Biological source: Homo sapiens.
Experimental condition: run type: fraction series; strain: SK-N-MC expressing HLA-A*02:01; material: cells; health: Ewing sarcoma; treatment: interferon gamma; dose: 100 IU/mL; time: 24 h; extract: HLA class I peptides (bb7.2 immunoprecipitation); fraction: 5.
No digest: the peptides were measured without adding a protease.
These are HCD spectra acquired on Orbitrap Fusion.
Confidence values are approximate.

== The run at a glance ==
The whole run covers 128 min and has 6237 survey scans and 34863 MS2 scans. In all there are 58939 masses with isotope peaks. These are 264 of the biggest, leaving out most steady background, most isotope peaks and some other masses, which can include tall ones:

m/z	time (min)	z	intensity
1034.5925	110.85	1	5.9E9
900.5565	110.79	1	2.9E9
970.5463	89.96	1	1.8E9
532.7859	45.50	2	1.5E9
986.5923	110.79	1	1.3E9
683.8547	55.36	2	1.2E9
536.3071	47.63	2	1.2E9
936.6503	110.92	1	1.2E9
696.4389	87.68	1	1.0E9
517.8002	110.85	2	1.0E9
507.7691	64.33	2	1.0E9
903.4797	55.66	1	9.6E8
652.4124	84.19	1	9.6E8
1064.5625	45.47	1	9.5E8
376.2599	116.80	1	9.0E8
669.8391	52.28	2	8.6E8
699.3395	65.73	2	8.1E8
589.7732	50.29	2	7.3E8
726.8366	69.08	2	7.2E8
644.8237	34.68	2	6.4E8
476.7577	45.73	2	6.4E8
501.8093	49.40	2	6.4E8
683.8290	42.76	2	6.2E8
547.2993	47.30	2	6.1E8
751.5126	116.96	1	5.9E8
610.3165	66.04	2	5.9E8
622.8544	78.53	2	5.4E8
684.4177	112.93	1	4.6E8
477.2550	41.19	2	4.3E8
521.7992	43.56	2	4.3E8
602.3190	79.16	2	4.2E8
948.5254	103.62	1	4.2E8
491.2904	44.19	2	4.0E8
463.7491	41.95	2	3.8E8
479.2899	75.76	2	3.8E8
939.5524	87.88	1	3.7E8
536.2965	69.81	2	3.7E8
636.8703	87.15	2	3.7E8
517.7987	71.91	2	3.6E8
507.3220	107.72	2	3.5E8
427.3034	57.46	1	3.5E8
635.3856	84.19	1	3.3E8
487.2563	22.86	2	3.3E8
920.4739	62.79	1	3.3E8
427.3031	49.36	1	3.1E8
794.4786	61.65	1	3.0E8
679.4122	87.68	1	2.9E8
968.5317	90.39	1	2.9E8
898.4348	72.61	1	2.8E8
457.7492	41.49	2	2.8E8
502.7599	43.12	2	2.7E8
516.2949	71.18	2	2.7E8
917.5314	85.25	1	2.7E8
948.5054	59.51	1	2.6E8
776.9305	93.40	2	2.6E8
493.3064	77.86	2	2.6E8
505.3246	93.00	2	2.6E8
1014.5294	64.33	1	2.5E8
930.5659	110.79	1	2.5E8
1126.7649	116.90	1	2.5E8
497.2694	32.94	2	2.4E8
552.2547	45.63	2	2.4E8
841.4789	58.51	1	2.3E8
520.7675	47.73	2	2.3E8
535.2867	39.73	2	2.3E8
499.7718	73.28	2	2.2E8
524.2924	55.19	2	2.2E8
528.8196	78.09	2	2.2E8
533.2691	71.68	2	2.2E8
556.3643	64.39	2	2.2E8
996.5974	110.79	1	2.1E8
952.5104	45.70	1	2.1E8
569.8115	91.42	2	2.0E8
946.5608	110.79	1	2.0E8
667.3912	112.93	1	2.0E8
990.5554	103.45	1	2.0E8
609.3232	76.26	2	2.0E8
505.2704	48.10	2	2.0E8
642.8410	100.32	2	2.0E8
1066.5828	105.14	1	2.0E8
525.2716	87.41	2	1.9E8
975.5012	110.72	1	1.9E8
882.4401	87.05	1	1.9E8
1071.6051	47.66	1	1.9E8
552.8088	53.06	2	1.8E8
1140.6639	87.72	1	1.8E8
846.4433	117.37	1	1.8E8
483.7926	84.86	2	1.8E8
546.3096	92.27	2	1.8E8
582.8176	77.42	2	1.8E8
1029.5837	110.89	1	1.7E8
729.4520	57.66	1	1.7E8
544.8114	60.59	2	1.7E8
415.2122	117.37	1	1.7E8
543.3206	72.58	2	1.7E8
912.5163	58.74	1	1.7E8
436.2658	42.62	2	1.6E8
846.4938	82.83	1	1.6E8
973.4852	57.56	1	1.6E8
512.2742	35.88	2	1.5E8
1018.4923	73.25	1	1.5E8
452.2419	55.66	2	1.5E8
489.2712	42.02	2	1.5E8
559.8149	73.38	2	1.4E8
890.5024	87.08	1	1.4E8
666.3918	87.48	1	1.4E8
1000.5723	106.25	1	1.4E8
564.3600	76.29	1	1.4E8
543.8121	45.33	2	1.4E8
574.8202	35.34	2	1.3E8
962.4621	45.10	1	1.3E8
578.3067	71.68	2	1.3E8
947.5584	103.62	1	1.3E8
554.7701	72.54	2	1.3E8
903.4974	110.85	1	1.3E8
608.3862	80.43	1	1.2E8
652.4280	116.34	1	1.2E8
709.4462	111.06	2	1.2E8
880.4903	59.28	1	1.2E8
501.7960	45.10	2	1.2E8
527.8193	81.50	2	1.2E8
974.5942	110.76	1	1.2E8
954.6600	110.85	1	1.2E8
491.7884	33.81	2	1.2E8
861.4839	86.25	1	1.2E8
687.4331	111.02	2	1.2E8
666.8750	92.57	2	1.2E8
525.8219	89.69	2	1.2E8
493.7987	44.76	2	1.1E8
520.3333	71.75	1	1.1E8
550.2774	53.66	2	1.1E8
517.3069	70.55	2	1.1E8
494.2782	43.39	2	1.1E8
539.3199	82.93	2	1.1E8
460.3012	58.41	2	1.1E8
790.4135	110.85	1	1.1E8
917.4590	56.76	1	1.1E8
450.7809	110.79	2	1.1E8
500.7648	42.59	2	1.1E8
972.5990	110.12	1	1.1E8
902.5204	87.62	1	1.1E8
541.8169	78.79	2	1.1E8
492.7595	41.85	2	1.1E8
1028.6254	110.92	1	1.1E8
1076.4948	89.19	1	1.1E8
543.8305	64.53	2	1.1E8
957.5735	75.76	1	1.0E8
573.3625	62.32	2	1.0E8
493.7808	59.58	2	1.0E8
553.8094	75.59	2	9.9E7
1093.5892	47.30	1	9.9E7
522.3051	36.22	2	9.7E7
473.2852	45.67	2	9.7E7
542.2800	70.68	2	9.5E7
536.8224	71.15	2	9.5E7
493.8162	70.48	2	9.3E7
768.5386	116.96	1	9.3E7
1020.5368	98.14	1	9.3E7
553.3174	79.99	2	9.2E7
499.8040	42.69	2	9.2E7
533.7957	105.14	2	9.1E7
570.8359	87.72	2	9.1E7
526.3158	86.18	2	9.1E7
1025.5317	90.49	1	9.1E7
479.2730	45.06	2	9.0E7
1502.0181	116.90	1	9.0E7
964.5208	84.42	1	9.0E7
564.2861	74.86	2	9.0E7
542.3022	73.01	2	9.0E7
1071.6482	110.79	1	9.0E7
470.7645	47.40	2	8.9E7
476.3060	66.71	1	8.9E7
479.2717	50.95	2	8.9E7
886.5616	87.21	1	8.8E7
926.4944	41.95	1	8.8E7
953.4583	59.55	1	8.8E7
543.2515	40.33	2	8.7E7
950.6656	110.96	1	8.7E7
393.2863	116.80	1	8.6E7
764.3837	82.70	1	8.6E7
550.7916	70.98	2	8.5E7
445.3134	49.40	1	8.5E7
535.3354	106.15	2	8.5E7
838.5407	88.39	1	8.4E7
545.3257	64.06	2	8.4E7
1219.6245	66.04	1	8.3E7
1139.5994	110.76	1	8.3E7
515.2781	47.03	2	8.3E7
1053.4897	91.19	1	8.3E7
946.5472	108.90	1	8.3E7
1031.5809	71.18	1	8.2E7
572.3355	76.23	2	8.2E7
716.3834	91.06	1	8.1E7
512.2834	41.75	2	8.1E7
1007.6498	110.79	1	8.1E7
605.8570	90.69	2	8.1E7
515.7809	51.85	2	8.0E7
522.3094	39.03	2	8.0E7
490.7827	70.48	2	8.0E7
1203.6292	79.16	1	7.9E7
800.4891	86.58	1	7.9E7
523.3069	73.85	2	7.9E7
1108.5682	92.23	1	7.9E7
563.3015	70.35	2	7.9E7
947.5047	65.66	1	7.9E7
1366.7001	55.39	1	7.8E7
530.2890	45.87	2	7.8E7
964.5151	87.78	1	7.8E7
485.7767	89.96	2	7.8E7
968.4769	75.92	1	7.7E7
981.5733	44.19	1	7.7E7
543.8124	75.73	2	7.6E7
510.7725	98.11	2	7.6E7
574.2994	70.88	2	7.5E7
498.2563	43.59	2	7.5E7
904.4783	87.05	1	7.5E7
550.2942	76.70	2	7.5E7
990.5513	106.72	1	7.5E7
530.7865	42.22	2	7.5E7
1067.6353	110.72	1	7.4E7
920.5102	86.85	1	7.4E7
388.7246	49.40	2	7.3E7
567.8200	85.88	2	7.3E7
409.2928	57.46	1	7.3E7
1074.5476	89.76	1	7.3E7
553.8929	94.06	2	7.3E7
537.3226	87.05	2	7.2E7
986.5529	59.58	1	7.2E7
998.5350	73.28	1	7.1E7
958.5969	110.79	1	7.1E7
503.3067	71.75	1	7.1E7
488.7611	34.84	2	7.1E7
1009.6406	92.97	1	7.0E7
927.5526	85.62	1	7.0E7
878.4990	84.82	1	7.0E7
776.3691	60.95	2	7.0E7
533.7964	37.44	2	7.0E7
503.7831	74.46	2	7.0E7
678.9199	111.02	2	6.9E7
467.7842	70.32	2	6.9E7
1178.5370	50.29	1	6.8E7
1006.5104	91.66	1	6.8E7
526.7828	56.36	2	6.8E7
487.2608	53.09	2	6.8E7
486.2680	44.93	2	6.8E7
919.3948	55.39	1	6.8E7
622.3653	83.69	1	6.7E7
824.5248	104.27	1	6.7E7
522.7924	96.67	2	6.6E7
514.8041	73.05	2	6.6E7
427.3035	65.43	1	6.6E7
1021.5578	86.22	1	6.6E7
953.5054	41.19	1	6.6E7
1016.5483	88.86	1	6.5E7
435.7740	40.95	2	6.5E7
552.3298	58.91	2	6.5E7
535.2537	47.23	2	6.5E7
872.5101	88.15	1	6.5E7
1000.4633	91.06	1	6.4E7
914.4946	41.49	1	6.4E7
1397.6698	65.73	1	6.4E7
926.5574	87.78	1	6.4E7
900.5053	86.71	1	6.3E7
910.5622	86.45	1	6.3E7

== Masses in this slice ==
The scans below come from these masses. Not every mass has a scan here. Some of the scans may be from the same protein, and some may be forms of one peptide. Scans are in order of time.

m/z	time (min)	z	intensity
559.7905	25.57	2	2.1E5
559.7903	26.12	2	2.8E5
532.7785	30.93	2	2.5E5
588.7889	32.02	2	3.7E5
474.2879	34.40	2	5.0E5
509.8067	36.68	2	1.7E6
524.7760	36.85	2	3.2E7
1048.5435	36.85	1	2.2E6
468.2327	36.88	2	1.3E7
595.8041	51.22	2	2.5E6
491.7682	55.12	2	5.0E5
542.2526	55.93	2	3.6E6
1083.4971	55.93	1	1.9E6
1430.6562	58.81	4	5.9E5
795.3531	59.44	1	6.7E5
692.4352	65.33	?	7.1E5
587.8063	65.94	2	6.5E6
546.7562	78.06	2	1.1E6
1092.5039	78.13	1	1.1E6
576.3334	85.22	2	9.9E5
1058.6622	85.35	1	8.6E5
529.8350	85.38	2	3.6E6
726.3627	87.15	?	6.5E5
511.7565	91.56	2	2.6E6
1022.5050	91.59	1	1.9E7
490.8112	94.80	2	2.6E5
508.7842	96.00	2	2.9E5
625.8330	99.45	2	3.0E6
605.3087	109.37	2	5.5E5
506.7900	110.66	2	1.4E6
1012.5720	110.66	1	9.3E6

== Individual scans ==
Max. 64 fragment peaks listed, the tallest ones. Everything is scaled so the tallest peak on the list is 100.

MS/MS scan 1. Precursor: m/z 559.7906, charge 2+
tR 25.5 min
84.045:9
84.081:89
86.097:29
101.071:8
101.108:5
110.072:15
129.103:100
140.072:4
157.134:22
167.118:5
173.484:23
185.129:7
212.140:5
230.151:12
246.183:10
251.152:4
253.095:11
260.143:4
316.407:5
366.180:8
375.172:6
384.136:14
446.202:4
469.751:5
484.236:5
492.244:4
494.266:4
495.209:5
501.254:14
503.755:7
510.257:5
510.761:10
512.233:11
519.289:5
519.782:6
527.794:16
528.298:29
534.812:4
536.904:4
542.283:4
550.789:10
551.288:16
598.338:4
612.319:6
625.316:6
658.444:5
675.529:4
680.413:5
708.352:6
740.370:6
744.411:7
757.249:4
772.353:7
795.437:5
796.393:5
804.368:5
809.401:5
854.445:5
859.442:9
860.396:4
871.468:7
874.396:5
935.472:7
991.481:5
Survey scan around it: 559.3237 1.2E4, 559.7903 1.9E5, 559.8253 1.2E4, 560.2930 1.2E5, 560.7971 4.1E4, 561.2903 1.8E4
Peptide: KMDHLM(ox)TKV
Estimated confidence: very strong
Protein: FK506-binding protein 15 (FKBP15, Q5T1M5)
Marked peaks: 84.08 [immonium K-NH3], 86.10 [immonium L/I], 101.11 [a1], 110.07 [immonium H], 246.18 [y2], 260.14 [b2], 366.18 [int DHL], 375.17 [b3], 384.14 [int MDH], 484.24 [a4], 492.24 [b8-H2O++], 494.27 [y4], 495.21 [b4-NH3], 501.25 [b8++], 512.23 [b4], 527.79 [precursor-CH4SO++], 550.79 [precursor-H2O++], 625.32 [b5], 680.41 [y6-CH4SO], 708.35 [b6-CH4SO], 744.41 [y6], 772.35 [b6], 795.44 [y7-CH4SO], 809.40 [b7-CH4SO], 859.44 [y7]

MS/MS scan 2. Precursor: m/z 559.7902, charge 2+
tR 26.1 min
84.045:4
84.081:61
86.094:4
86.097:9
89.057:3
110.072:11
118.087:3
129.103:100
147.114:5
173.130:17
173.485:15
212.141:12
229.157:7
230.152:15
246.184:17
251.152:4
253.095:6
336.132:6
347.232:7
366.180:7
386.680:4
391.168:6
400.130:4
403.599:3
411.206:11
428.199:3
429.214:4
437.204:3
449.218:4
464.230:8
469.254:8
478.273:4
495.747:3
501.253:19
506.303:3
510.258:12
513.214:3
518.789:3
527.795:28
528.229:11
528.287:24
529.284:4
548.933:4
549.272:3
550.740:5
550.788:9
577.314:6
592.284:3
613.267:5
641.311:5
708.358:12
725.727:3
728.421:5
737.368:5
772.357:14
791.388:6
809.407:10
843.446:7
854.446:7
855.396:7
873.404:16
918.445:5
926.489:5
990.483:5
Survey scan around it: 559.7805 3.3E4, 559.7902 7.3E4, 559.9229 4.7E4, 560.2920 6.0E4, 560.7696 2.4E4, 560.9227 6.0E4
The same precursor as scan 1. A modification may sit on another residue here, which would move the fragments between the two sites. The peaks in common include that scan's b6, b8++ and y2.
Peptide: KM(ox)DHLMTKV
Estimated confidence: very strong
Protein: FK506-binding protein 15 (FKBP15, Q5T1M5)
Marked peaks: 84.08 [immonium K-NH3], 86.10 [immonium L/I], 110.07 [immonium H], 118.09 [y1], 212.14 [b2-CH4SO], 229.16 [y2-NH3], 246.18 [y2], 347.23 [y3], 366.18 [int DHL], 386.68 [b6++], 391.17 [b3], 400.13 [int M(ox)DH], 428.20 [b7-H2O++], 437.20 [b7++], 464.23 [b4-CH4SO], 478.27 [y4], 495.75 [y8++], 501.25 [b8++], 513.21 [int M(ox)DHL], 527.80 [precursor-CH4SO++], 528.23 [b4], 550.79 [precursor-H2O++], 577.31 [b5-CH4SO], 641.31 [b5], 708.36 [b6-CH4SO], 728.42 [y6], 772.36 [b6], 809.41 [b7-CH4SO], 843.45 [y7], 855.40 [b7-H2O], 873.40 [b7], 926.49 [y8-CH4SO], 990.48 [y8]

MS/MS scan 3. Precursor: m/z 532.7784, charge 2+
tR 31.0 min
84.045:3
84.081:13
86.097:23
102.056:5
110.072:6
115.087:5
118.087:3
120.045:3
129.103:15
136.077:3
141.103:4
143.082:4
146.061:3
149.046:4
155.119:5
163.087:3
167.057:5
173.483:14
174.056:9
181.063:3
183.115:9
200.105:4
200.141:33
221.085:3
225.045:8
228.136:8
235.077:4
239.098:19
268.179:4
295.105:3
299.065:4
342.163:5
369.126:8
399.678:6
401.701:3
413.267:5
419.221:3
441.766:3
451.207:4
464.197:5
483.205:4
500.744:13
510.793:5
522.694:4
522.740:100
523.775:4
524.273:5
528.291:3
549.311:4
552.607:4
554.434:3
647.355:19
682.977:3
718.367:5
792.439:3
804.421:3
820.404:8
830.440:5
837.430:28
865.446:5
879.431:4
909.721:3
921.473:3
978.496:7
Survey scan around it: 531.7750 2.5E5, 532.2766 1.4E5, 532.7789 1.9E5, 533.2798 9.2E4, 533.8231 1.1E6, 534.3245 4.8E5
Peptide: none found

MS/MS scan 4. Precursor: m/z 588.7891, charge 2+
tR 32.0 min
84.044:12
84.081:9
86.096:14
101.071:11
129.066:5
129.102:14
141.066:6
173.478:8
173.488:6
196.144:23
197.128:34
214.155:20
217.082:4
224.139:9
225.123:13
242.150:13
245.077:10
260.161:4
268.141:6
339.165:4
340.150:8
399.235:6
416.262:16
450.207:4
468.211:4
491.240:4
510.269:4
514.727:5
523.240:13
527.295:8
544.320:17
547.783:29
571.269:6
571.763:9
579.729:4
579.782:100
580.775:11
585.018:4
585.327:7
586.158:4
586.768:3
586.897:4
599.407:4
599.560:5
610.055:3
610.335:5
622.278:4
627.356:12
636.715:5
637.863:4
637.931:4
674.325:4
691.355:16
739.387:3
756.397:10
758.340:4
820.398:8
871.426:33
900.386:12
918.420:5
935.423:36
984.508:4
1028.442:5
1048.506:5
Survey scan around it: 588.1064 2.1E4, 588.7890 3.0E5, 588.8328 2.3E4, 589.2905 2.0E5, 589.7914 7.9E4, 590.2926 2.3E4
Peptide: QLDEM(ox)QRQL
Estimated confidence: very strong
Protein: Protein bicaudal D homolog 1 (BICD1, Q96G01) (or a close relative)
Marked peaks: 84.04 [immonium E-H2O], 86.10 [immonium L/I], 101.07 [a1], 214.16 [a2], 217.08 [int DE-CO], 224.14 [b2-H2O], 225.12 [b2-NH3], 242.15 [b2], 245.08 [int DE], 260.16 [y2], 339.17 [b3-H2O], 340.15 [b3-NH3], 399.24 [y3-NH3], 416.26 [y3], 450.21 [b7-H2O++], 468.21 [y7++], 514.73 [b8-NH3++], 523.24 [b8++], 527.30 [y4-NH3], 544.32 [y4], 579.78 [precursor-H2O++], 627.36 [y5-CH4SO], 674.33 [y5-NH3], 691.36 [y5], 756.40 [y6-CH4SO], 820.40 [y6], 871.43 [y7-CH4SO], 900.39 [b7-NH3], 935.42 [y7], 984.51 [y8-CH4SO], 1028.44 [b8-NH3], 1048.51 [y8]

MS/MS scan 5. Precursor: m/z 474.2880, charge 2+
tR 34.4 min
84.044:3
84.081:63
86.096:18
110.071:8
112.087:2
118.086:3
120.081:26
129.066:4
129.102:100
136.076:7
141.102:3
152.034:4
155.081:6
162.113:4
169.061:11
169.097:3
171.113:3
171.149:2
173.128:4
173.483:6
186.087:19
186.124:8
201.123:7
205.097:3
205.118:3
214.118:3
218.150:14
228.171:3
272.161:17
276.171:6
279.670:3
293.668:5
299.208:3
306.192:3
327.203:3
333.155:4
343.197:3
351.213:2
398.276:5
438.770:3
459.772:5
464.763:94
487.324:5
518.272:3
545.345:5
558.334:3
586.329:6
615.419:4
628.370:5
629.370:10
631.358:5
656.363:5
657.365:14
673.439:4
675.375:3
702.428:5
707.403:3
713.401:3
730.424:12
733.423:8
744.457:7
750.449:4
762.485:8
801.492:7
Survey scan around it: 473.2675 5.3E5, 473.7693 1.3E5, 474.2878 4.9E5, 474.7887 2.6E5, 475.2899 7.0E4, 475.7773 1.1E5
Peptide: GQFKGLVKA
Estimated confidence: very strong
Protein: RRP12-like protein (RRP12, Q5JTH9)
Marked peaks: 84.04 [immonium Q-NH3], 84.08 [immonium K-NH3], 86.10 [immonium L/I], 120.08 [immonium F], 169.06 [b2-NH3], 186.09 [b2], 201.12 [y2-NH3], 218.15 [y2], 299.21 [y3-H2O], 333.16 [b3], 398.28 [int KGLV], 487.32 [y5], 518.27 [b5], 615.42 [y6], 631.36 [b6], 702.43 [a7], 713.40 [b7-NH3], 730.42 [b7], 762.49 [y7]

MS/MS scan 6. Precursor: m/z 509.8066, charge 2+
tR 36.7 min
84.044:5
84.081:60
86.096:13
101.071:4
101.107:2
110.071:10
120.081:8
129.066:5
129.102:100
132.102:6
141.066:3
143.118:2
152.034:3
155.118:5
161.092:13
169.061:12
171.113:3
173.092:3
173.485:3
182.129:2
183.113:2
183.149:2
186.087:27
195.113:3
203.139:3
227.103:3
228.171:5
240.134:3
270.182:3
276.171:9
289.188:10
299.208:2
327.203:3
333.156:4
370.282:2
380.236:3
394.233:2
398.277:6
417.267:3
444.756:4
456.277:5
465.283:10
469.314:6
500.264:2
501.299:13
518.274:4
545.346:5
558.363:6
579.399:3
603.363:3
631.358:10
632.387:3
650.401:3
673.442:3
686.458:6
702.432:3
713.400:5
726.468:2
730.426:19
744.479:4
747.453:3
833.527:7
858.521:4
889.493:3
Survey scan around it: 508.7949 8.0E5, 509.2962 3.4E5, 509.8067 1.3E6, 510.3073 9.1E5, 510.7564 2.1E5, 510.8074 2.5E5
Compared with scan 5, the neutral mass is about 71.04 Da heavier. The peaks in common include that scan's b2, b3, b5, b6 and b7. Shifted by that mass: that scan's y2 to 289.19 (y3 here), y5 to 558.36 (y6 here), y6 to 686.46 (y7 here), y7 to 833.53 (y8 here).
Peptide: GQFKGLVKAA
Estimated confidence: very strong
Protein: RRP12-like protein (RRP12, Q5JTH9)
Marked peaks: 84.04 [immonium Q-NH3], 84.08 [immonium K-NH3], 86.10 [immonium L/I], 101.07 [immonium Q], 101.11 [immonium K], 120.08 [immonium F], 161.09 [y2], 169.06 [b2-NH3], 186.09 [b2], 270.18 [int GLV], 289.19 [y3], 299.21 [int KGL], 333.16 [b3], 398.28 [int KGLV], 417.27 [y8++], 456.28 [b9-H2O++], 465.28 [b9++], 500.26 [b5-H2O], 501.30 [precursor-NH3++], 518.27 [b5], 558.36 [y6], 603.36 [a6], 631.36 [b6], 686.46 [y7], 702.43 [a7], 713.40 [b7-NH3], 730.43 [b7], 833.53 [y8], 858.52 [b8]

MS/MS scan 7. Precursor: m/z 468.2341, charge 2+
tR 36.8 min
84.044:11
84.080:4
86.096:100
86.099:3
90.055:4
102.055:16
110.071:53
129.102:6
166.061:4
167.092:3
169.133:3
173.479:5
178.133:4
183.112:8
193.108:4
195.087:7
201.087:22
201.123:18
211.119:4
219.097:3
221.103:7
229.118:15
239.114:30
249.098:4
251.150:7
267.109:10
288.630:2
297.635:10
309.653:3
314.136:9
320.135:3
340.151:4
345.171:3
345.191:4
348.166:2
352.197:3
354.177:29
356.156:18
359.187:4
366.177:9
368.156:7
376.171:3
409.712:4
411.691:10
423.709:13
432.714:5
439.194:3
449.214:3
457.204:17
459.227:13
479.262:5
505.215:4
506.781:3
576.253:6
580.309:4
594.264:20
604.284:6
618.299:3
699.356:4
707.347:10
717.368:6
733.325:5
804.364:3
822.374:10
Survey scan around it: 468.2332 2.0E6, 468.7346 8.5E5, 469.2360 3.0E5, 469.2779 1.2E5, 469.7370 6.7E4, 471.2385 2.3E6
Peptide: LDIHTHEA
Estimated confidence: very strong
Protein: Integrator complex subunit 8 (INTS8, Q75QN2)
Marked peaks: 84.04 [immonium E-H2O], 86.10 [immonium L/I], 90.06 [y1], 102.06 [immonium E], 110.07 [immonium H], 201.09 [y2-H2O], 201.12 [a2], 211.12 [int HT-CO], 219.10 [y2], 221.10 [int HT-H2O], 229.12 [b2], 239.11 [int HT], 249.10 [int HE-H2O], 251.15 [int IH], 267.11 [int HE], 288.63 [y5-H2O++], 297.64 [y5++], 345.17 [y6-H2O++], 352.20 [int IHT], 354.18 [y6++], 356.16 [y3], 359.19 [b6++], 366.18 [int DIH], 368.16 [int THE], 376.17 [int HTH], 411.69 [y7++], 423.71 [b7++], 439.19 [y4-H2O], 457.20 [y4], 459.23 [precursor-H2O++], 479.26 [b4], 505.22 [int HTHE], 576.25 [y5-H2O], 580.31 [b5], 594.26 [y5], 699.36 [b6-H2O], 707.35 [y6], 717.37 [b6], 804.36 [y7-H2O], 822.37 [y7]

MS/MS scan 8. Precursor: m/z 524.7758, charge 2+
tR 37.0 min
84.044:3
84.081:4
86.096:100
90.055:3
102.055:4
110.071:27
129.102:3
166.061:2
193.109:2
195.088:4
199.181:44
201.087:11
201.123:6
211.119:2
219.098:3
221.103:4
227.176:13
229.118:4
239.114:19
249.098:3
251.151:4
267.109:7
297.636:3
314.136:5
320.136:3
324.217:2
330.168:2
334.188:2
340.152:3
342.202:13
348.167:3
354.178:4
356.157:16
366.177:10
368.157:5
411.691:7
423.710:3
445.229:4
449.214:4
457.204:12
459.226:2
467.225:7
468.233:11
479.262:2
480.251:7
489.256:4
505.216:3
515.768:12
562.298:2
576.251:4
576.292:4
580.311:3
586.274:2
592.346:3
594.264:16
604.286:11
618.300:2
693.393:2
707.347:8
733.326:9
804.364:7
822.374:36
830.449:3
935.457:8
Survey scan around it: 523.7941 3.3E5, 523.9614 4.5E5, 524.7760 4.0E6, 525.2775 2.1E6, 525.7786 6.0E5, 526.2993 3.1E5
Compared with scan 7, the neutral mass is about 113.08 Da heavier. Recurring here: scan 7's y3, y4, y5, y5++, y6, y6++, y7 and y7++. Moved by the same mass, divided by the ion's charge: that scan's b2 to 342.20 (b3 here), b4 to 592.35 (b5 here), b5 to 693.39 (b6 here), b6 to 830.45 (b7 here), b7++ to 480.25 (b8++ here).
Peptide: LLDIHTHEA
Estimated confidence: very strong
Protein: Integrator complex subunit 8 (INTS8, Q75QN2)
Marked peaks: 84.04 [immonium E-H2O], 86.10 [immonium L/I], 90.06 [y1], 102.06 [immonium E], 110.07 [immonium H], 199.18 [a2], 201.09 [y2-H2O], 201.12 [int LD-CO], 211.12 [int HT-CO], 219.10 [y2], 221.10 [int HT-H2O], 227.18 [b2], 229.12 [int LD], 239.11 [int HT], 249.10 [int HE-H2O], 251.15 [int IH], 267.11 [int HE], 297.64 [y5++], 342.20 [b3], 354.18 [y6++], 356.16 [y3], 366.18 [int DIH], 368.16 [int THE], 411.69 [y7++], 457.20 [y4], 459.23 [y8-H2O++], 467.23 [int DIHT], 468.23 [y8++], 479.26 [int LDIH], 480.25 [b8++], 489.26 [int IHTH], 505.22 [int HTHE], 515.77 [precursor-H2O++], 576.25 [y5-H2O], 592.35 [b5], 594.26 [y5], 693.39 [b6], 707.35 [y6], 804.36 [y7-H2O], 822.37 [y7], 830.45 [b7], 935.46 [y8]

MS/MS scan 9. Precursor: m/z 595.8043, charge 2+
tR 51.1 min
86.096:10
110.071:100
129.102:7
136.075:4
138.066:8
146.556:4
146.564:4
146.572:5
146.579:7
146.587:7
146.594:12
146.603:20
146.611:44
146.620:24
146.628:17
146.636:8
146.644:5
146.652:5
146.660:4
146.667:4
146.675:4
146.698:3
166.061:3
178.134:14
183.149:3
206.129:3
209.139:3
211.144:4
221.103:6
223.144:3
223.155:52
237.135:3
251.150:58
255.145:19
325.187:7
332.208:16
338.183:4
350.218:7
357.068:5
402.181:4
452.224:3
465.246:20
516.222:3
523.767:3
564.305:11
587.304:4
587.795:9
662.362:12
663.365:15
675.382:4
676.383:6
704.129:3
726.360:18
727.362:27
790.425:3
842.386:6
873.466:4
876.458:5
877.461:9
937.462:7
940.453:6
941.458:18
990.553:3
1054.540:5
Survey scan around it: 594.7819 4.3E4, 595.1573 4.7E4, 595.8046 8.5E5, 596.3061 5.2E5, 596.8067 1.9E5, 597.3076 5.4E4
Peptide: HLVDPLNM(ox)HV
Estimated confidence: very strong
Protein: Outer mitochondrial transmembrane helix translocase (ATAD1, Q8NBU5)
Marked peaks: 86.10 [immonium L/I], 110.07 [immonium H], 183.15 [int PL-CO], 211.14 [int PL], 223.16 [a2], 237.14 [y2-H2O], 251.15 [b2], 255.15 [y2], 325.19 [int PLN], 332.21 [b3-H2O], 338.18 [y3-CH4SO], 350.22 [b3], 402.18 [y3], 452.22 [y4-CH4SO], 465.25 [b4], 516.22 [y4], 662.36 [y6-CH4SO], 675.38 [b6], 726.36 [y6], 876.46 [y8-CH4SO], 940.45 [y8]

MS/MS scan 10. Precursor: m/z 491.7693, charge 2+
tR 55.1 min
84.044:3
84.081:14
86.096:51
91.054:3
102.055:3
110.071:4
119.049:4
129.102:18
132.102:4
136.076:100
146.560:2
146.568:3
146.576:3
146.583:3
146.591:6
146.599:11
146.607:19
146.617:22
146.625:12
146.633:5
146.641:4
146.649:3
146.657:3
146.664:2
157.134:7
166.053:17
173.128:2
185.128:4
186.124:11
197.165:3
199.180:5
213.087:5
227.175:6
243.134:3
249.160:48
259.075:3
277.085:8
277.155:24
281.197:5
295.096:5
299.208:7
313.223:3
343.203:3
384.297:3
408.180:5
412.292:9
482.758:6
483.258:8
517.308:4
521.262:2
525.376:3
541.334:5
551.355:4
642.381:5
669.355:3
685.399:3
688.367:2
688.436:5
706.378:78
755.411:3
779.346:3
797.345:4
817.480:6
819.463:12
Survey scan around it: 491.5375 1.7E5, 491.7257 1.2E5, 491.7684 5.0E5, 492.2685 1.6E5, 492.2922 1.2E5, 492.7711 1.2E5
Peptide: YLGKILEM(ox)
Estimated confidence: very strong
Protein: Protein bicaudal D homolog 1 (BICD1, Q96G01)
Marked peaks: 84.04 [immonium E-H2O], 84.08 [immonium K-NH3], 86.10 [immonium L/I], 102.06 [immonium E], 136.08 [immonium Y], 166.05 [y1], 186.12 [int GK], 199.18 [int IL-CO], 227.18 [int IL], 243.13 [int LE], 249.16 [a2], 277.09 [y2-H2O], 277.16 [b2], 295.10 [y2], 299.21 [int LGK], 408.18 [y3], 412.29 [int LGKI], 482.76 [precursor-H2O++], 483.26 [precursor-NH3++], 521.26 [y4], 642.38 [y6-CH4SO], 688.37 [y6-H2O], 688.44 [b6], 706.38 [y6], 817.48 [b7], 819.46 [y7]

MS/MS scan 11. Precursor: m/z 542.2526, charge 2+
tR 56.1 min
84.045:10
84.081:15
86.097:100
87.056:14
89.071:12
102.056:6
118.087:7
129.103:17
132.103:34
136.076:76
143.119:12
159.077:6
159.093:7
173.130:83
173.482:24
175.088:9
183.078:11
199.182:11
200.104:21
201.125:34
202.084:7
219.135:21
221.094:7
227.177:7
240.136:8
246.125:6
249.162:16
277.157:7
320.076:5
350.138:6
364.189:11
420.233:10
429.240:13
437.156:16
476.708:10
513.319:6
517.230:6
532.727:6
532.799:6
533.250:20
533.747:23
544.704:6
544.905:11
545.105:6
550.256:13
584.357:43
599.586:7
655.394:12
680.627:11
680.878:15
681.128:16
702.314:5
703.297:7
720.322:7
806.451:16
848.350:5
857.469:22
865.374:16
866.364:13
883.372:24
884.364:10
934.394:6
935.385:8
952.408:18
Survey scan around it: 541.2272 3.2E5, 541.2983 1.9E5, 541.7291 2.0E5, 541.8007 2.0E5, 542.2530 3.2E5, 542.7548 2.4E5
Peptide: SLYGENSNSL
Estimated confidence: very strong
Protein: Cyclic AMP-dependent transcription factor ATF-6 alpha (ATF6, P18850)
Marked peaks: 84.05 [immonium E-H2O], 86.10 [immonium L/I], 87.06 [immonium N], 102.06 [immonium E], 132.10 [y1], 136.08 [immonium Y], 173.13 [a2], 201.13 [b2], 202.08 [int NS], 219.14 [y2], 221.09 [int YG], 249.16 [int LY-CO], 277.16 [int LY], 350.14 [int YGE], 364.19 [b3], 517.23 [y5-NH3], 533.25 [precursor-H2O++], 533.75 [precursor-NH3++], 550.26 [b5], 702.31 [y7-H2O], 703.30 [y7-NH3], 720.32 [y7], 848.35 [b8-NH3], 865.37 [b8], 866.36 [y8-NH3], 934.39 [b9-H2O], 935.39 [b9-NH3], 952.41 [b9]

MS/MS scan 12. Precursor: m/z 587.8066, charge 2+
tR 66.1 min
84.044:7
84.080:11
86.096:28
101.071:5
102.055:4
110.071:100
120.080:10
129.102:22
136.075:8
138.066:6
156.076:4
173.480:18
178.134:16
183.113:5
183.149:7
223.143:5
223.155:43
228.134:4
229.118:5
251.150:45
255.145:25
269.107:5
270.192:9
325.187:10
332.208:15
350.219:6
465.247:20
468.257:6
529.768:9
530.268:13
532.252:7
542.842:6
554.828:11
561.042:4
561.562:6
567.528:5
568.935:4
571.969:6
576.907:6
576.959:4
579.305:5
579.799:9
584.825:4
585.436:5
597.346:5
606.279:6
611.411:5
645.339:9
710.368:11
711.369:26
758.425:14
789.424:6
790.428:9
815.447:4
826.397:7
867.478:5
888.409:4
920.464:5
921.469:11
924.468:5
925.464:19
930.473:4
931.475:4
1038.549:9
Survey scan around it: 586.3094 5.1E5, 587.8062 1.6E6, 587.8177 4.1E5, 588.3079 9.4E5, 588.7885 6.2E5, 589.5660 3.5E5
Compared with scan 9, the neutral mass is about 16.00 Da lighter. Recurring here: scan 9's b2, b3, b4 and y2. Shifted by that mass: scan 9's y6 to 710.37, y8 to 924.47.
Peptide: HLVDPLNMHV
Estimated confidence: very strong
Protein: Outer mitochondrial transmembrane helix translocase (ATAD1, Q8NBU5)
Marked peaks: 86.10 [immonium L/I], 110.07 [immonium H], 223.16 [a2], 228.13 [int LN], 251.15 [b2], 255.15 [y2], 269.11 [int MH], 325.19 [int PLN], 332.21 [b3-H2O], 350.22 [b3], 465.25 [b4], 710.37 [y6], 789.42 [b7], 920.46 [b8], 924.47 [y8]

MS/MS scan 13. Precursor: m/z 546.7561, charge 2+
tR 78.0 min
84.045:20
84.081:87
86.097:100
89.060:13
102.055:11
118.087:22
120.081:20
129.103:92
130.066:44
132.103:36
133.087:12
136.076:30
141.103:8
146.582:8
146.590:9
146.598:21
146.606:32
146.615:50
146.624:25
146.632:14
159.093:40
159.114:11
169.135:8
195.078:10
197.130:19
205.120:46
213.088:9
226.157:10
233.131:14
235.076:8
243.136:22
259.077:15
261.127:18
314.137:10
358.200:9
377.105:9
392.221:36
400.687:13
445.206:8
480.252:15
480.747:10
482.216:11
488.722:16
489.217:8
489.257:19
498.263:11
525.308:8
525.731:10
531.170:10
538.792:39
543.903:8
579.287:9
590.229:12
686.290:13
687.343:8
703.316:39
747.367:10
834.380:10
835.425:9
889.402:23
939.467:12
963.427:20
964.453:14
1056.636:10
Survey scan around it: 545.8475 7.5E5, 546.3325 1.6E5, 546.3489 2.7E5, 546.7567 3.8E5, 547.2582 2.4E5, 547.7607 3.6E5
Peptide: QM(ox)LPDTWSV
Estimated confidence: strong
Protein: Transforming growth factor-beta receptor-associated protein 1 (TGFBRAP1, Q8WUH2)
Marked peaks: 84.05 [immonium Q-NH3], 86.10 [immonium L/I], 118.09 [y1], 159.09 [immonium W], 205.12 [y2], 259.08 [b2-NH3], 964.45 [y8]

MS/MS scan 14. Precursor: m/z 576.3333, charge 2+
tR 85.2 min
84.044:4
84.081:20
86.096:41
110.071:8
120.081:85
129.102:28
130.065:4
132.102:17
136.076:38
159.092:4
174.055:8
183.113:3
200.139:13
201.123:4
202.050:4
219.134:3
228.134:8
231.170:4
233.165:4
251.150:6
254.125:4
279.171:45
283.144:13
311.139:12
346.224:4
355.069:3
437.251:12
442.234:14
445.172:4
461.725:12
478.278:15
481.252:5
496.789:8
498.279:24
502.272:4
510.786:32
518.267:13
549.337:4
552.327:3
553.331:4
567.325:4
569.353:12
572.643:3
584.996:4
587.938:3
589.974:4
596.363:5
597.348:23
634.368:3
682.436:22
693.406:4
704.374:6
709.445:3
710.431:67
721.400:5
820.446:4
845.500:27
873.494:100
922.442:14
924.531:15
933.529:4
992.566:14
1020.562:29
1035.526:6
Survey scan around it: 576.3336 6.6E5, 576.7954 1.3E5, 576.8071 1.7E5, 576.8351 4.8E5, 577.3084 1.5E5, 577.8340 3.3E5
Peptide: NLNRVIYFI
Estimated confidence: very strong
Protein: Peroxisomal membrane protein 11A (PEX11A, O75192)
Marked peaks: 86.10 [immonium L/I], 120.08 [immonium F], 132.10 [y1], 136.08 [immonium Y], 200.14 [a2], 228.13 [b2], 279.17 [y2], 283.14 [int YF-CO], 311.14 [int YF], 437.25 [b7++], 442.23 [y3], 481.25 [b4-NH3], 498.28 [b4], 502.27 [b8-NH3++], 510.79 [b8++], 567.33 [precursor-H2O++], 569.35 [a5], 597.35 [b5], 682.44 [a6], 693.41 [b6-NH3], 710.43 [b6], 845.50 [a7], 873.49 [b7], 924.53 [y7], 992.57 [a8], 1020.56 [b8]

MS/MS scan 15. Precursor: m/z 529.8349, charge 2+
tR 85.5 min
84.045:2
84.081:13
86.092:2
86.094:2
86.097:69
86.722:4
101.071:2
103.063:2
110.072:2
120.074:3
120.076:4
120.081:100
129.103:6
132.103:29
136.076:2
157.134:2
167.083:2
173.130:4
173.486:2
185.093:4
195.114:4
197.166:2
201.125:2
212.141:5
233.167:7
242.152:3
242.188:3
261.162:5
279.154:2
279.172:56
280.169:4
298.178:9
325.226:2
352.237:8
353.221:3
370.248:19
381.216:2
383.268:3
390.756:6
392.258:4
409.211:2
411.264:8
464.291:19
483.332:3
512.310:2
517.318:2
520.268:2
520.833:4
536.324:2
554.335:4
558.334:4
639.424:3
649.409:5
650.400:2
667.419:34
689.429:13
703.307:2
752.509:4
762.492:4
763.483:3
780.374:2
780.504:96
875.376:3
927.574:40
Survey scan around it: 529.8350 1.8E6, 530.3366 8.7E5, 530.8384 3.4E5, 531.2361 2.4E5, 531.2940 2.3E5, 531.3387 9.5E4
Peptide: KLQPSIIFI
Estimated confidence: very strong
Protein: Outer mitochondrial transmembrane helix translocase (ATAD1, Q8NBU5)
Marked peaks: 84.05 [immonium Q-NH3], 84.08 [immonium K-NH3], 86.10 [immonium L/I], 101.07 [immonium Q], 120.08 [immonium F], 132.10 [y1], 167.08 [int PS-H2O], 173.13 [int SI-CO], 185.09 [int PS], 201.13 [int SI], 242.15 [int LQ], 242.19 [b2], 261.16 [y2-H2O], 279.17 [y2], 280.17 [int PSI-H2O], 298.18 [int PSI], 352.24 [b3-H2O], 353.22 [b3-NH3], 370.25 [b3], 390.76 [b7++], 392.26 [y3], 411.26 [int PSII], 464.29 [b8++], 520.83 [precursor-H2O++], 536.32 [b5-H2O], 554.34 [b5], 558.33 [int PSIIF], 639.42 [a6], 649.41 [b6-H2O], 667.42 [b6], 689.43 [y6], 752.51 [a7], 762.49 [b7-H2O], 763.48 [b7-NH3], 780.50 [b7], 927.57 [b8]

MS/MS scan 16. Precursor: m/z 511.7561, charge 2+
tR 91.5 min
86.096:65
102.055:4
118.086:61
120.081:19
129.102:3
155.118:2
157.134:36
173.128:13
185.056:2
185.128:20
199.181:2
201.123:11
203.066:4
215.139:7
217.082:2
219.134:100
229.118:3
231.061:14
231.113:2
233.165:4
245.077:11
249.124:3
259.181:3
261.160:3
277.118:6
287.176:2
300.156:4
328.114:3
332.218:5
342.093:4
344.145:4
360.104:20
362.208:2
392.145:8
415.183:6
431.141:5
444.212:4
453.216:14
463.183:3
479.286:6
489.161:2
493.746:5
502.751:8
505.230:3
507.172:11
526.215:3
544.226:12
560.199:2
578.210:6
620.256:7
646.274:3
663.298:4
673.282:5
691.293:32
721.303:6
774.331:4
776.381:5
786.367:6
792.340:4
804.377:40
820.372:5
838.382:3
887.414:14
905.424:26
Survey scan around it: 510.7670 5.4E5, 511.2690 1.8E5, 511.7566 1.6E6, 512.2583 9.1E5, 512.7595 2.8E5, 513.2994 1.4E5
Peptide: ALDDEFITV
Estimated confidence: very strong
Protein: Transforming growth factor-beta receptor-associated protein 1 (TGFBRAP1, Q8WUH2)
Marked peaks: 86.10 [immonium L/I], 102.06 [immonium E], 118.09 [y1], 120.08 [immonium F], 157.13 [a2], 185.13 [b2], 201.12 [y2-H2O], 203.07 [int DD-CO], 215.14 [int IT], 217.08 [int DE-CO], 219.13 [y2], 229.12 [int LD], 231.06 [int DD], 233.17 [int FI-CO], 245.08 [int DE], 249.12 [int EF-CO], 261.16 [int FI], 277.12 [int EF], 300.16 [b3], 332.22 [y3], 342.09 [int DDE-H2O], 344.15 [int LDD], 360.10 [int DDE], 362.21 [int FIT], 392.15 [int DEF], 415.18 [b4], 479.29 [y4], 502.75 [precursor-H2O++], 505.23 [int DEFI], 507.17 [int DDEF], 526.22 [b5-H2O], 544.23 [b5], 663.30 [a6], 673.28 [b6-H2O], 691.29 [b6], 776.38 [a7], 786.37 [b7-H2O], 804.38 [b7], 820.37 [y7-H2O], 838.38 [y7], 887.41 [b8-H2O], 905.42 [b8]

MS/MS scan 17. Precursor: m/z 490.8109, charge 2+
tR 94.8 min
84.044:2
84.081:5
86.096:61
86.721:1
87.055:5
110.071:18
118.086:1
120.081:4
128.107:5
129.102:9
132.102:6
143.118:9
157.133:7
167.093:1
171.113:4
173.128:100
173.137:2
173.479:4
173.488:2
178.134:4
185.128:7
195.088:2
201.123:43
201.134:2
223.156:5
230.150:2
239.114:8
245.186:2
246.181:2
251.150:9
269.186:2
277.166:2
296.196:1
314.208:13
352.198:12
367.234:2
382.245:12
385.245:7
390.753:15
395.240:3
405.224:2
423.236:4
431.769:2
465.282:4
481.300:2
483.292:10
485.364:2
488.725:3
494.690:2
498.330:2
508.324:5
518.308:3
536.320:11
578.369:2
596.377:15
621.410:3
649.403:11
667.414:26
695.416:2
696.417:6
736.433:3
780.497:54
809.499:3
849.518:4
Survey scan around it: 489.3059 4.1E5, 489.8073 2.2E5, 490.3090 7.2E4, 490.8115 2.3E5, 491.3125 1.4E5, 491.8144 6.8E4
Peptide: SILALTHLL
Estimated confidence: very strong
Protein: RRP12-like protein (RRP12, Q5JTH9)
Marked peaks: 86.10 [immonium L/I], 110.07 [immonium H], 132.10 [y1], 157.13 [int LA-CO], 173.13 [a2], 185.13 [int LA], 201.12 [b2], 223.16 [int HL-CO], 239.11 [int TH], 245.19 [y2], 251.15 [int HL], 296.20 [b3-H2O], 314.21 [b3], 352.20 [int LTH], 367.23 [b4-H2O], 382.25 [y3], 385.25 [b4], 390.75 [y7++], 423.24 [int ALTH], 465.28 [y4-H2O], 483.29 [y4], 498.33 [b5], 578.37 [y5-H2O], 596.38 [y5], 649.40 [y6-H2O], 667.41 [y6], 736.43 [b7], 780.50 [y7], 849.52 [b8]

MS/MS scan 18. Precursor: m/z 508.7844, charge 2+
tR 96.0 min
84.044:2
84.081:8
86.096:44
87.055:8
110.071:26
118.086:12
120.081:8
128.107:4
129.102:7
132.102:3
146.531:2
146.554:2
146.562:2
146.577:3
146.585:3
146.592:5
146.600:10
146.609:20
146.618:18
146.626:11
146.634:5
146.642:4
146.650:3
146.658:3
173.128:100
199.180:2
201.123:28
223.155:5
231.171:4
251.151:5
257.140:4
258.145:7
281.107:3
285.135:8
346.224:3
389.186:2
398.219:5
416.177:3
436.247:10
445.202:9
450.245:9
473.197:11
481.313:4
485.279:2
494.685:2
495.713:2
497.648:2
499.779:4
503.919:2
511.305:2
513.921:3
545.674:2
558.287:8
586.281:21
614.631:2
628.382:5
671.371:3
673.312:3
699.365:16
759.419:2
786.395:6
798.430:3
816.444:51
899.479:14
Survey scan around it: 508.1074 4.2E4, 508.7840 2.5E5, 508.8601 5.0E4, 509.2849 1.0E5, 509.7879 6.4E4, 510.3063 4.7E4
Peptide: SLGMFHLLV
Estimated confidence: very strong
Protein: Small ribosomal subunit protein mS29 (DAP3, P51398)
Marked peaks: 86.10 [immonium L/I], 110.07 [immonium H], 118.09 [y1], 120.08 [immonium F], 173.13 [a2], 201.12 [b2], 223.16 [int HL-CO], 231.17 [y2], 251.15 [int HL], 257.14 [int FH-CO], 258.15 [b3], 285.14 [int FH], 389.19 [b4], 398.22 [int FHL], 416.18 [int MFH], 450.25 [b8++], 473.20 [int GMFH], 481.31 [y4], 499.78 [precursor-H2O++], 511.31 [int FHLL], 628.38 [y5], 673.31 [b6], 759.42 [y6], 786.40 [b7], 816.44 [y7], 899.48 [b8]

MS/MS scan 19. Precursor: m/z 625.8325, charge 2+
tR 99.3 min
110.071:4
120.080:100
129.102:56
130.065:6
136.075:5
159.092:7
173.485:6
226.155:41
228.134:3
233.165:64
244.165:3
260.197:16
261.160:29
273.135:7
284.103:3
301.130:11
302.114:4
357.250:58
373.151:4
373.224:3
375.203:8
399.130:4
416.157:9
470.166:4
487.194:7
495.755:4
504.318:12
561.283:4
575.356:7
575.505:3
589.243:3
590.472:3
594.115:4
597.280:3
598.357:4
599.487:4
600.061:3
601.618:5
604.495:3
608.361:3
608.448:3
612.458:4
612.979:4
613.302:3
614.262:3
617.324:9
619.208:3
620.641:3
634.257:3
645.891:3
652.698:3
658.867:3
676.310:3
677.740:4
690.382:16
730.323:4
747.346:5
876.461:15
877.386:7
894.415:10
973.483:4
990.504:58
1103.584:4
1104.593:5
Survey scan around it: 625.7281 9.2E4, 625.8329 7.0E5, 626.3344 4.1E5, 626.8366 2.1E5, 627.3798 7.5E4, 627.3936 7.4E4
Peptide: FLNWDAFPKL
Estimated confidence: very strong
Protein: Keratinocyte differentiation-associated protein (KRTDAP, P60985) (or a close relative)
Marked peaks: 120.08 [immonium F], 159.09 [immonium W], 226.16 [int PK], 228.13 [int LN], 233.17 [a2], 260.20 [y2], 261.16 [b2], 273.14 [int NW-CO], 301.13 [int NW], 302.11 [int WD], 357.25 [y3], 373.15 [int WDA], 373.22 [int FPK], 375.20 [b3], 416.16 [int NWD], 487.19 [int NWDA], 495.76 [y8++], 504.32 [y4], 561.28 [b4], 575.36 [y5], 617.32 [precursor-NH3++], 676.31 [b5], 690.38 [y6], 730.32 [b6-NH3], 747.35 [b6], 876.46 [y7], 877.39 [b7-NH3], 894.42 [b7], 973.48 [y8-NH3], 990.50 [y8], 1103.58 [y9], 1104.59 [y9 isotope]

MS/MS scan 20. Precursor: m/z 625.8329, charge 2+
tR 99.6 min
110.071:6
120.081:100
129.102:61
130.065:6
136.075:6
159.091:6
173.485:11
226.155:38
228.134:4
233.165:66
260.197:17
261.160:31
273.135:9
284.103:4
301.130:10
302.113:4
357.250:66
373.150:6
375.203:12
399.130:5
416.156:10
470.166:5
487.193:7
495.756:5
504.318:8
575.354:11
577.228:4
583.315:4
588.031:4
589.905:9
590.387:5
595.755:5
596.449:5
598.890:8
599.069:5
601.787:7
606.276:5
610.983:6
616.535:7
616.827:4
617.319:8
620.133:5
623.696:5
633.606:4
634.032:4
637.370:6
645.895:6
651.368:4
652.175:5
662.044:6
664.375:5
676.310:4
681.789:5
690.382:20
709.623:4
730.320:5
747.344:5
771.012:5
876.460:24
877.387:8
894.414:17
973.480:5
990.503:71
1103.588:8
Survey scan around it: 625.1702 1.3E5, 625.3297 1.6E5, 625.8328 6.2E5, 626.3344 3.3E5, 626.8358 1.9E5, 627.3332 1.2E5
The same precursor as scan 19 and at about the same time. Recurring here: that scan's y3, y4, y5, y6, y7, y8, y8++ and y9.
Peptide: FLNWDAFPKL
Estimated confidence: very strong
Protein: Keratinocyte differentiation-associated protein (KRTDAP, P60985) (or a close relative)
Marked peaks: 120.08 [immonium F], 159.09 [immonium W], 226.16 [int PK], 228.13 [int LN], 233.17 [a2], 260.20 [y2], 261.16 [b2], 273.14 [int NW-CO], 301.13 [int NW], 302.11 [int WD], 357.25 [y3], 373.15 [int WDA], 375.20 [b3], 416.16 [int NWD], 487.19 [int NWDA], 495.76 [y8++], 504.32 [y4], 575.35 [y5], 616.83 [precursor-H2O++], 617.32 [precursor-NH3++], 676.31 [b5], 690.38 [y6], 730.32 [b6-NH3], 747.34 [b6], 876.46 [y7], 877.39 [b7-NH3], 894.41 [b7], 973.48 [y8-NH3], 990.50 [y8], 1103.59 [y9]

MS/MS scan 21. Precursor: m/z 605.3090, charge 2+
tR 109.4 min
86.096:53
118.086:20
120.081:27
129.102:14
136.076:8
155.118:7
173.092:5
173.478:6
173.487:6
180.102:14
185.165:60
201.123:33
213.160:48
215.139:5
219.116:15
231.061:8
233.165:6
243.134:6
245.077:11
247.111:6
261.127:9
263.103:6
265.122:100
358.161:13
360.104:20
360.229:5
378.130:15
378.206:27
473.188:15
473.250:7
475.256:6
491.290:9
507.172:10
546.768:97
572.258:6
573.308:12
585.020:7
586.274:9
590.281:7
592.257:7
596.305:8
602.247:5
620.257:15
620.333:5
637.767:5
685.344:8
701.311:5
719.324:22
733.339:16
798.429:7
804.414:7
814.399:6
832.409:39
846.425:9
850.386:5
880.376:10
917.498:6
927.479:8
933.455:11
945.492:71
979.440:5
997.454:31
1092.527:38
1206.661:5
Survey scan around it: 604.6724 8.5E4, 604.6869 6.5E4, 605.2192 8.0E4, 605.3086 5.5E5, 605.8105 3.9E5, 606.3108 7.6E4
Peptide: VLFDDELLM(ox)V
Estimated confidence: very strong
Protein: Gasdermin-E (GSDME, O60443)
Marked peaks: 86.10 [immonium L/I], 118.09 [y1], 120.08 [immonium F], 185.17 [a2], 201.12 [y2-CH4SO], 213.16 [b2], 215.14 [int EL-CO], 231.06 [int DD], 243.13 [int EL], 245.08 [int DE], 247.11 [y2-H2O], 261.13 [int LM(ox)], 263.10 [int FD], 265.12 [y2], 358.16 [int DEL], 360.10 [int DDE], 360.23 [b3], 378.13 [int FDD], 378.21 [y3], 473.19 [int DDEL], 475.26 [b4], 491.29 [y4], 507.17 [int FDDE], 573.31 [precursor-CH4SO++], 590.28 [b5], 596.31 [precursor-H2O++], 620.33 [y5], 701.31 [b6-H2O], 719.32 [b6], 804.41 [a7], 814.40 [b7-H2O], 832.41 [b7], 850.39 [y7], 917.50 [a8], 927.48 [b8-H2O], 933.46 [y8-CH4SO], 945.49 [b8], 979.44 [y8-H2O], 997.45 [y8], 1092.53 [b9]

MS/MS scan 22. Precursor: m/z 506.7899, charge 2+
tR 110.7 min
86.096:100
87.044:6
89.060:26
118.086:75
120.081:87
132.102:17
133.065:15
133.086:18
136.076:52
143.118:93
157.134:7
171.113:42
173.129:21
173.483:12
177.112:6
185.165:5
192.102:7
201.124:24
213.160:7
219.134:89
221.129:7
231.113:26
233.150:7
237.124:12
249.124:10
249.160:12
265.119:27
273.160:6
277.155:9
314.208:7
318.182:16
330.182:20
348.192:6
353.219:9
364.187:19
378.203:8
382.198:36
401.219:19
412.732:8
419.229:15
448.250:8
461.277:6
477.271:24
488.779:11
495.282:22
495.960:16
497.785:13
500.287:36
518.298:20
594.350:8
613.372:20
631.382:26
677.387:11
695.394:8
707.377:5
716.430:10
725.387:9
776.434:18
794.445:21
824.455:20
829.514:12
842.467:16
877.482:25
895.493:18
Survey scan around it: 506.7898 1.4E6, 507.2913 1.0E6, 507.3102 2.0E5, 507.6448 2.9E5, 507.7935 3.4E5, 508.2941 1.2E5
Peptide: GLFTVLYTV
Estimated confidence: very strong
Protein: Frizzled-8 (FZD8, Q9H461)
Marked peaks: 86.10 [immonium L/I], 118.09 [y1], 120.08 [immonium F], 136.08 [immonium Y], 143.12 [a2], 171.11 [b2], 185.17 [int VL-CO], 201.12 [y2-H2O], 213.16 [int VL], 219.13 [y2], 221.13 [int FT-CO], 231.11 [int FT-H2O], 237.12 [int YT-CO], 249.12 [int FT], 249.16 [int LY-CO], 265.12 [int YT], 277.16 [int LY], 314.21 [int TVL], 318.18 [b3], 330.18 [int FTV-H2O], 348.19 [int FTV], 364.19 [y3-H2O], 378.20 [int LYT], 382.20 [y3], 401.22 [b4-H2O], 419.23 [b4], 461.28 [int LFTV], 477.27 [y4-H2O], 495.28 [y4], 497.79 [precursor-H2O++], 500.29 [b5-H2O], 518.30 [b5], 594.35 [y5], 613.37 [b6-H2O], 631.38 [b6], 677.39 [y6-H2O], 695.39 [y6], 776.43 [b7-H2O], 794.45 [b7], 824.46 [y7-H2O], 842.47 [y7], 877.48 [b8-H2O], 895.49 [b8]

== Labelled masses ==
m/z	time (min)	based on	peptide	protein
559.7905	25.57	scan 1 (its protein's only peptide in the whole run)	KMDHLM(ox)TKV	FKBP15 (rests on one peptide)
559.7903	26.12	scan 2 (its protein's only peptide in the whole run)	KM(ox)DHLMTKV	FKBP15 (rests on one peptide)
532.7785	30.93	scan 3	unlabelled	-
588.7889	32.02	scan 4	QLDEM(ox)QRQL	BICD1 (or a close relative)
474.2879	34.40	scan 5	GQFKGLVKA	RRP12
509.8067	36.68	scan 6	GQFKGLVKAA	RRP12
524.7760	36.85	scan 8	LLDIHTHEA	INTS8
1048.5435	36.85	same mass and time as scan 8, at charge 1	LLDIHTHEA	INTS8
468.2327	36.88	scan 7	LDIHTHEA	INTS8
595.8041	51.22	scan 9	HLVDPLNM(ox)HV	ATAD1
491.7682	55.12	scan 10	YLGKILEM(ox)	BICD1
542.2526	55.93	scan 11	SLYGENSNSL	ATF6
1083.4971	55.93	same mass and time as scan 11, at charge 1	SLYGENSNSL	ATF6
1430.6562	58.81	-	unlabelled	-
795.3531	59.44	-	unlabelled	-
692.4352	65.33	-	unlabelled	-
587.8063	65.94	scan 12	HLVDPLNMHV	ATAD1
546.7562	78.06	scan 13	QM(ox)LPDTWSV	TGFBRAP1
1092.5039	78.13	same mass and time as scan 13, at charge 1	QM(ox)LPDTWSV	TGFBRAP1
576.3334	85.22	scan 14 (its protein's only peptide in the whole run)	NLNRVIYFI	PEX11A (rests on one peptide)
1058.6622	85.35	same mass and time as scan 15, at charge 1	KLQPSIIFI	ATAD1
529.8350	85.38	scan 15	KLQPSIIFI	ATAD1
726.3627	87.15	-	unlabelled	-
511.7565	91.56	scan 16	ALDDEFITV	TGFBRAP1
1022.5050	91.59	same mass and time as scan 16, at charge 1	ALDDEFITV	TGFBRAP1
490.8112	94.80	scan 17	SILALTHLL	RRP12
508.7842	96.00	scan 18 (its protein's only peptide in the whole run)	SLGMFHLLV	DAP3 (rests on one peptide)
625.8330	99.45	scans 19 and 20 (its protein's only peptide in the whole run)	FLNWDAFPKL	KRTDAP (or a close relative) (rests on one peptide)
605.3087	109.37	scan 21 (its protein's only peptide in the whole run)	VLFDDELLM(ox)V	GSDME (rests on one peptide)
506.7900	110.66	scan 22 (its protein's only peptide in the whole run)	GLFTVLYTV	FZD8 (rests on one peptide)
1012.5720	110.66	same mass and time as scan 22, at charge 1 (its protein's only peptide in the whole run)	GLFTVLYTV	FZD8 (rests on one peptide)

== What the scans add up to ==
- Scans 4 and 10: 2 peptides of Protein bicaudal D homolog 1 (BICD1, Q96G01). These scans cover residues 105-112 and 758-766 of its 975 residues. 1 of the peptides could also come from a close relative.
- Scans 5, 6 and 17: 3 peptides of RRP12-like protein (RRP12, Q5JTH9). These scans cover residues 920-928 and 1271-1280 of its 1297 residues.
- Scans 7 and 8: 2 peptides of Integrator complex subunit 8 (INTS8, Q75QN2). These scans cover residues 617-625 of its 995 residues.
- Scans 9, 12 and 15: 2 peptides of Outer mitochondrial transmembrane helix translocase (ATAD1, Q8NBU5). These scans cover residues 79-88 and 183-191 of its 361 residues.
- Scans 13 and 16: 2 peptides of Transforming growth factor-beta receptor-associated protein 1 (TGFBRAP1, Q8WUH2). These scans cover residues 262-270 and 755-763 of its 860 residues.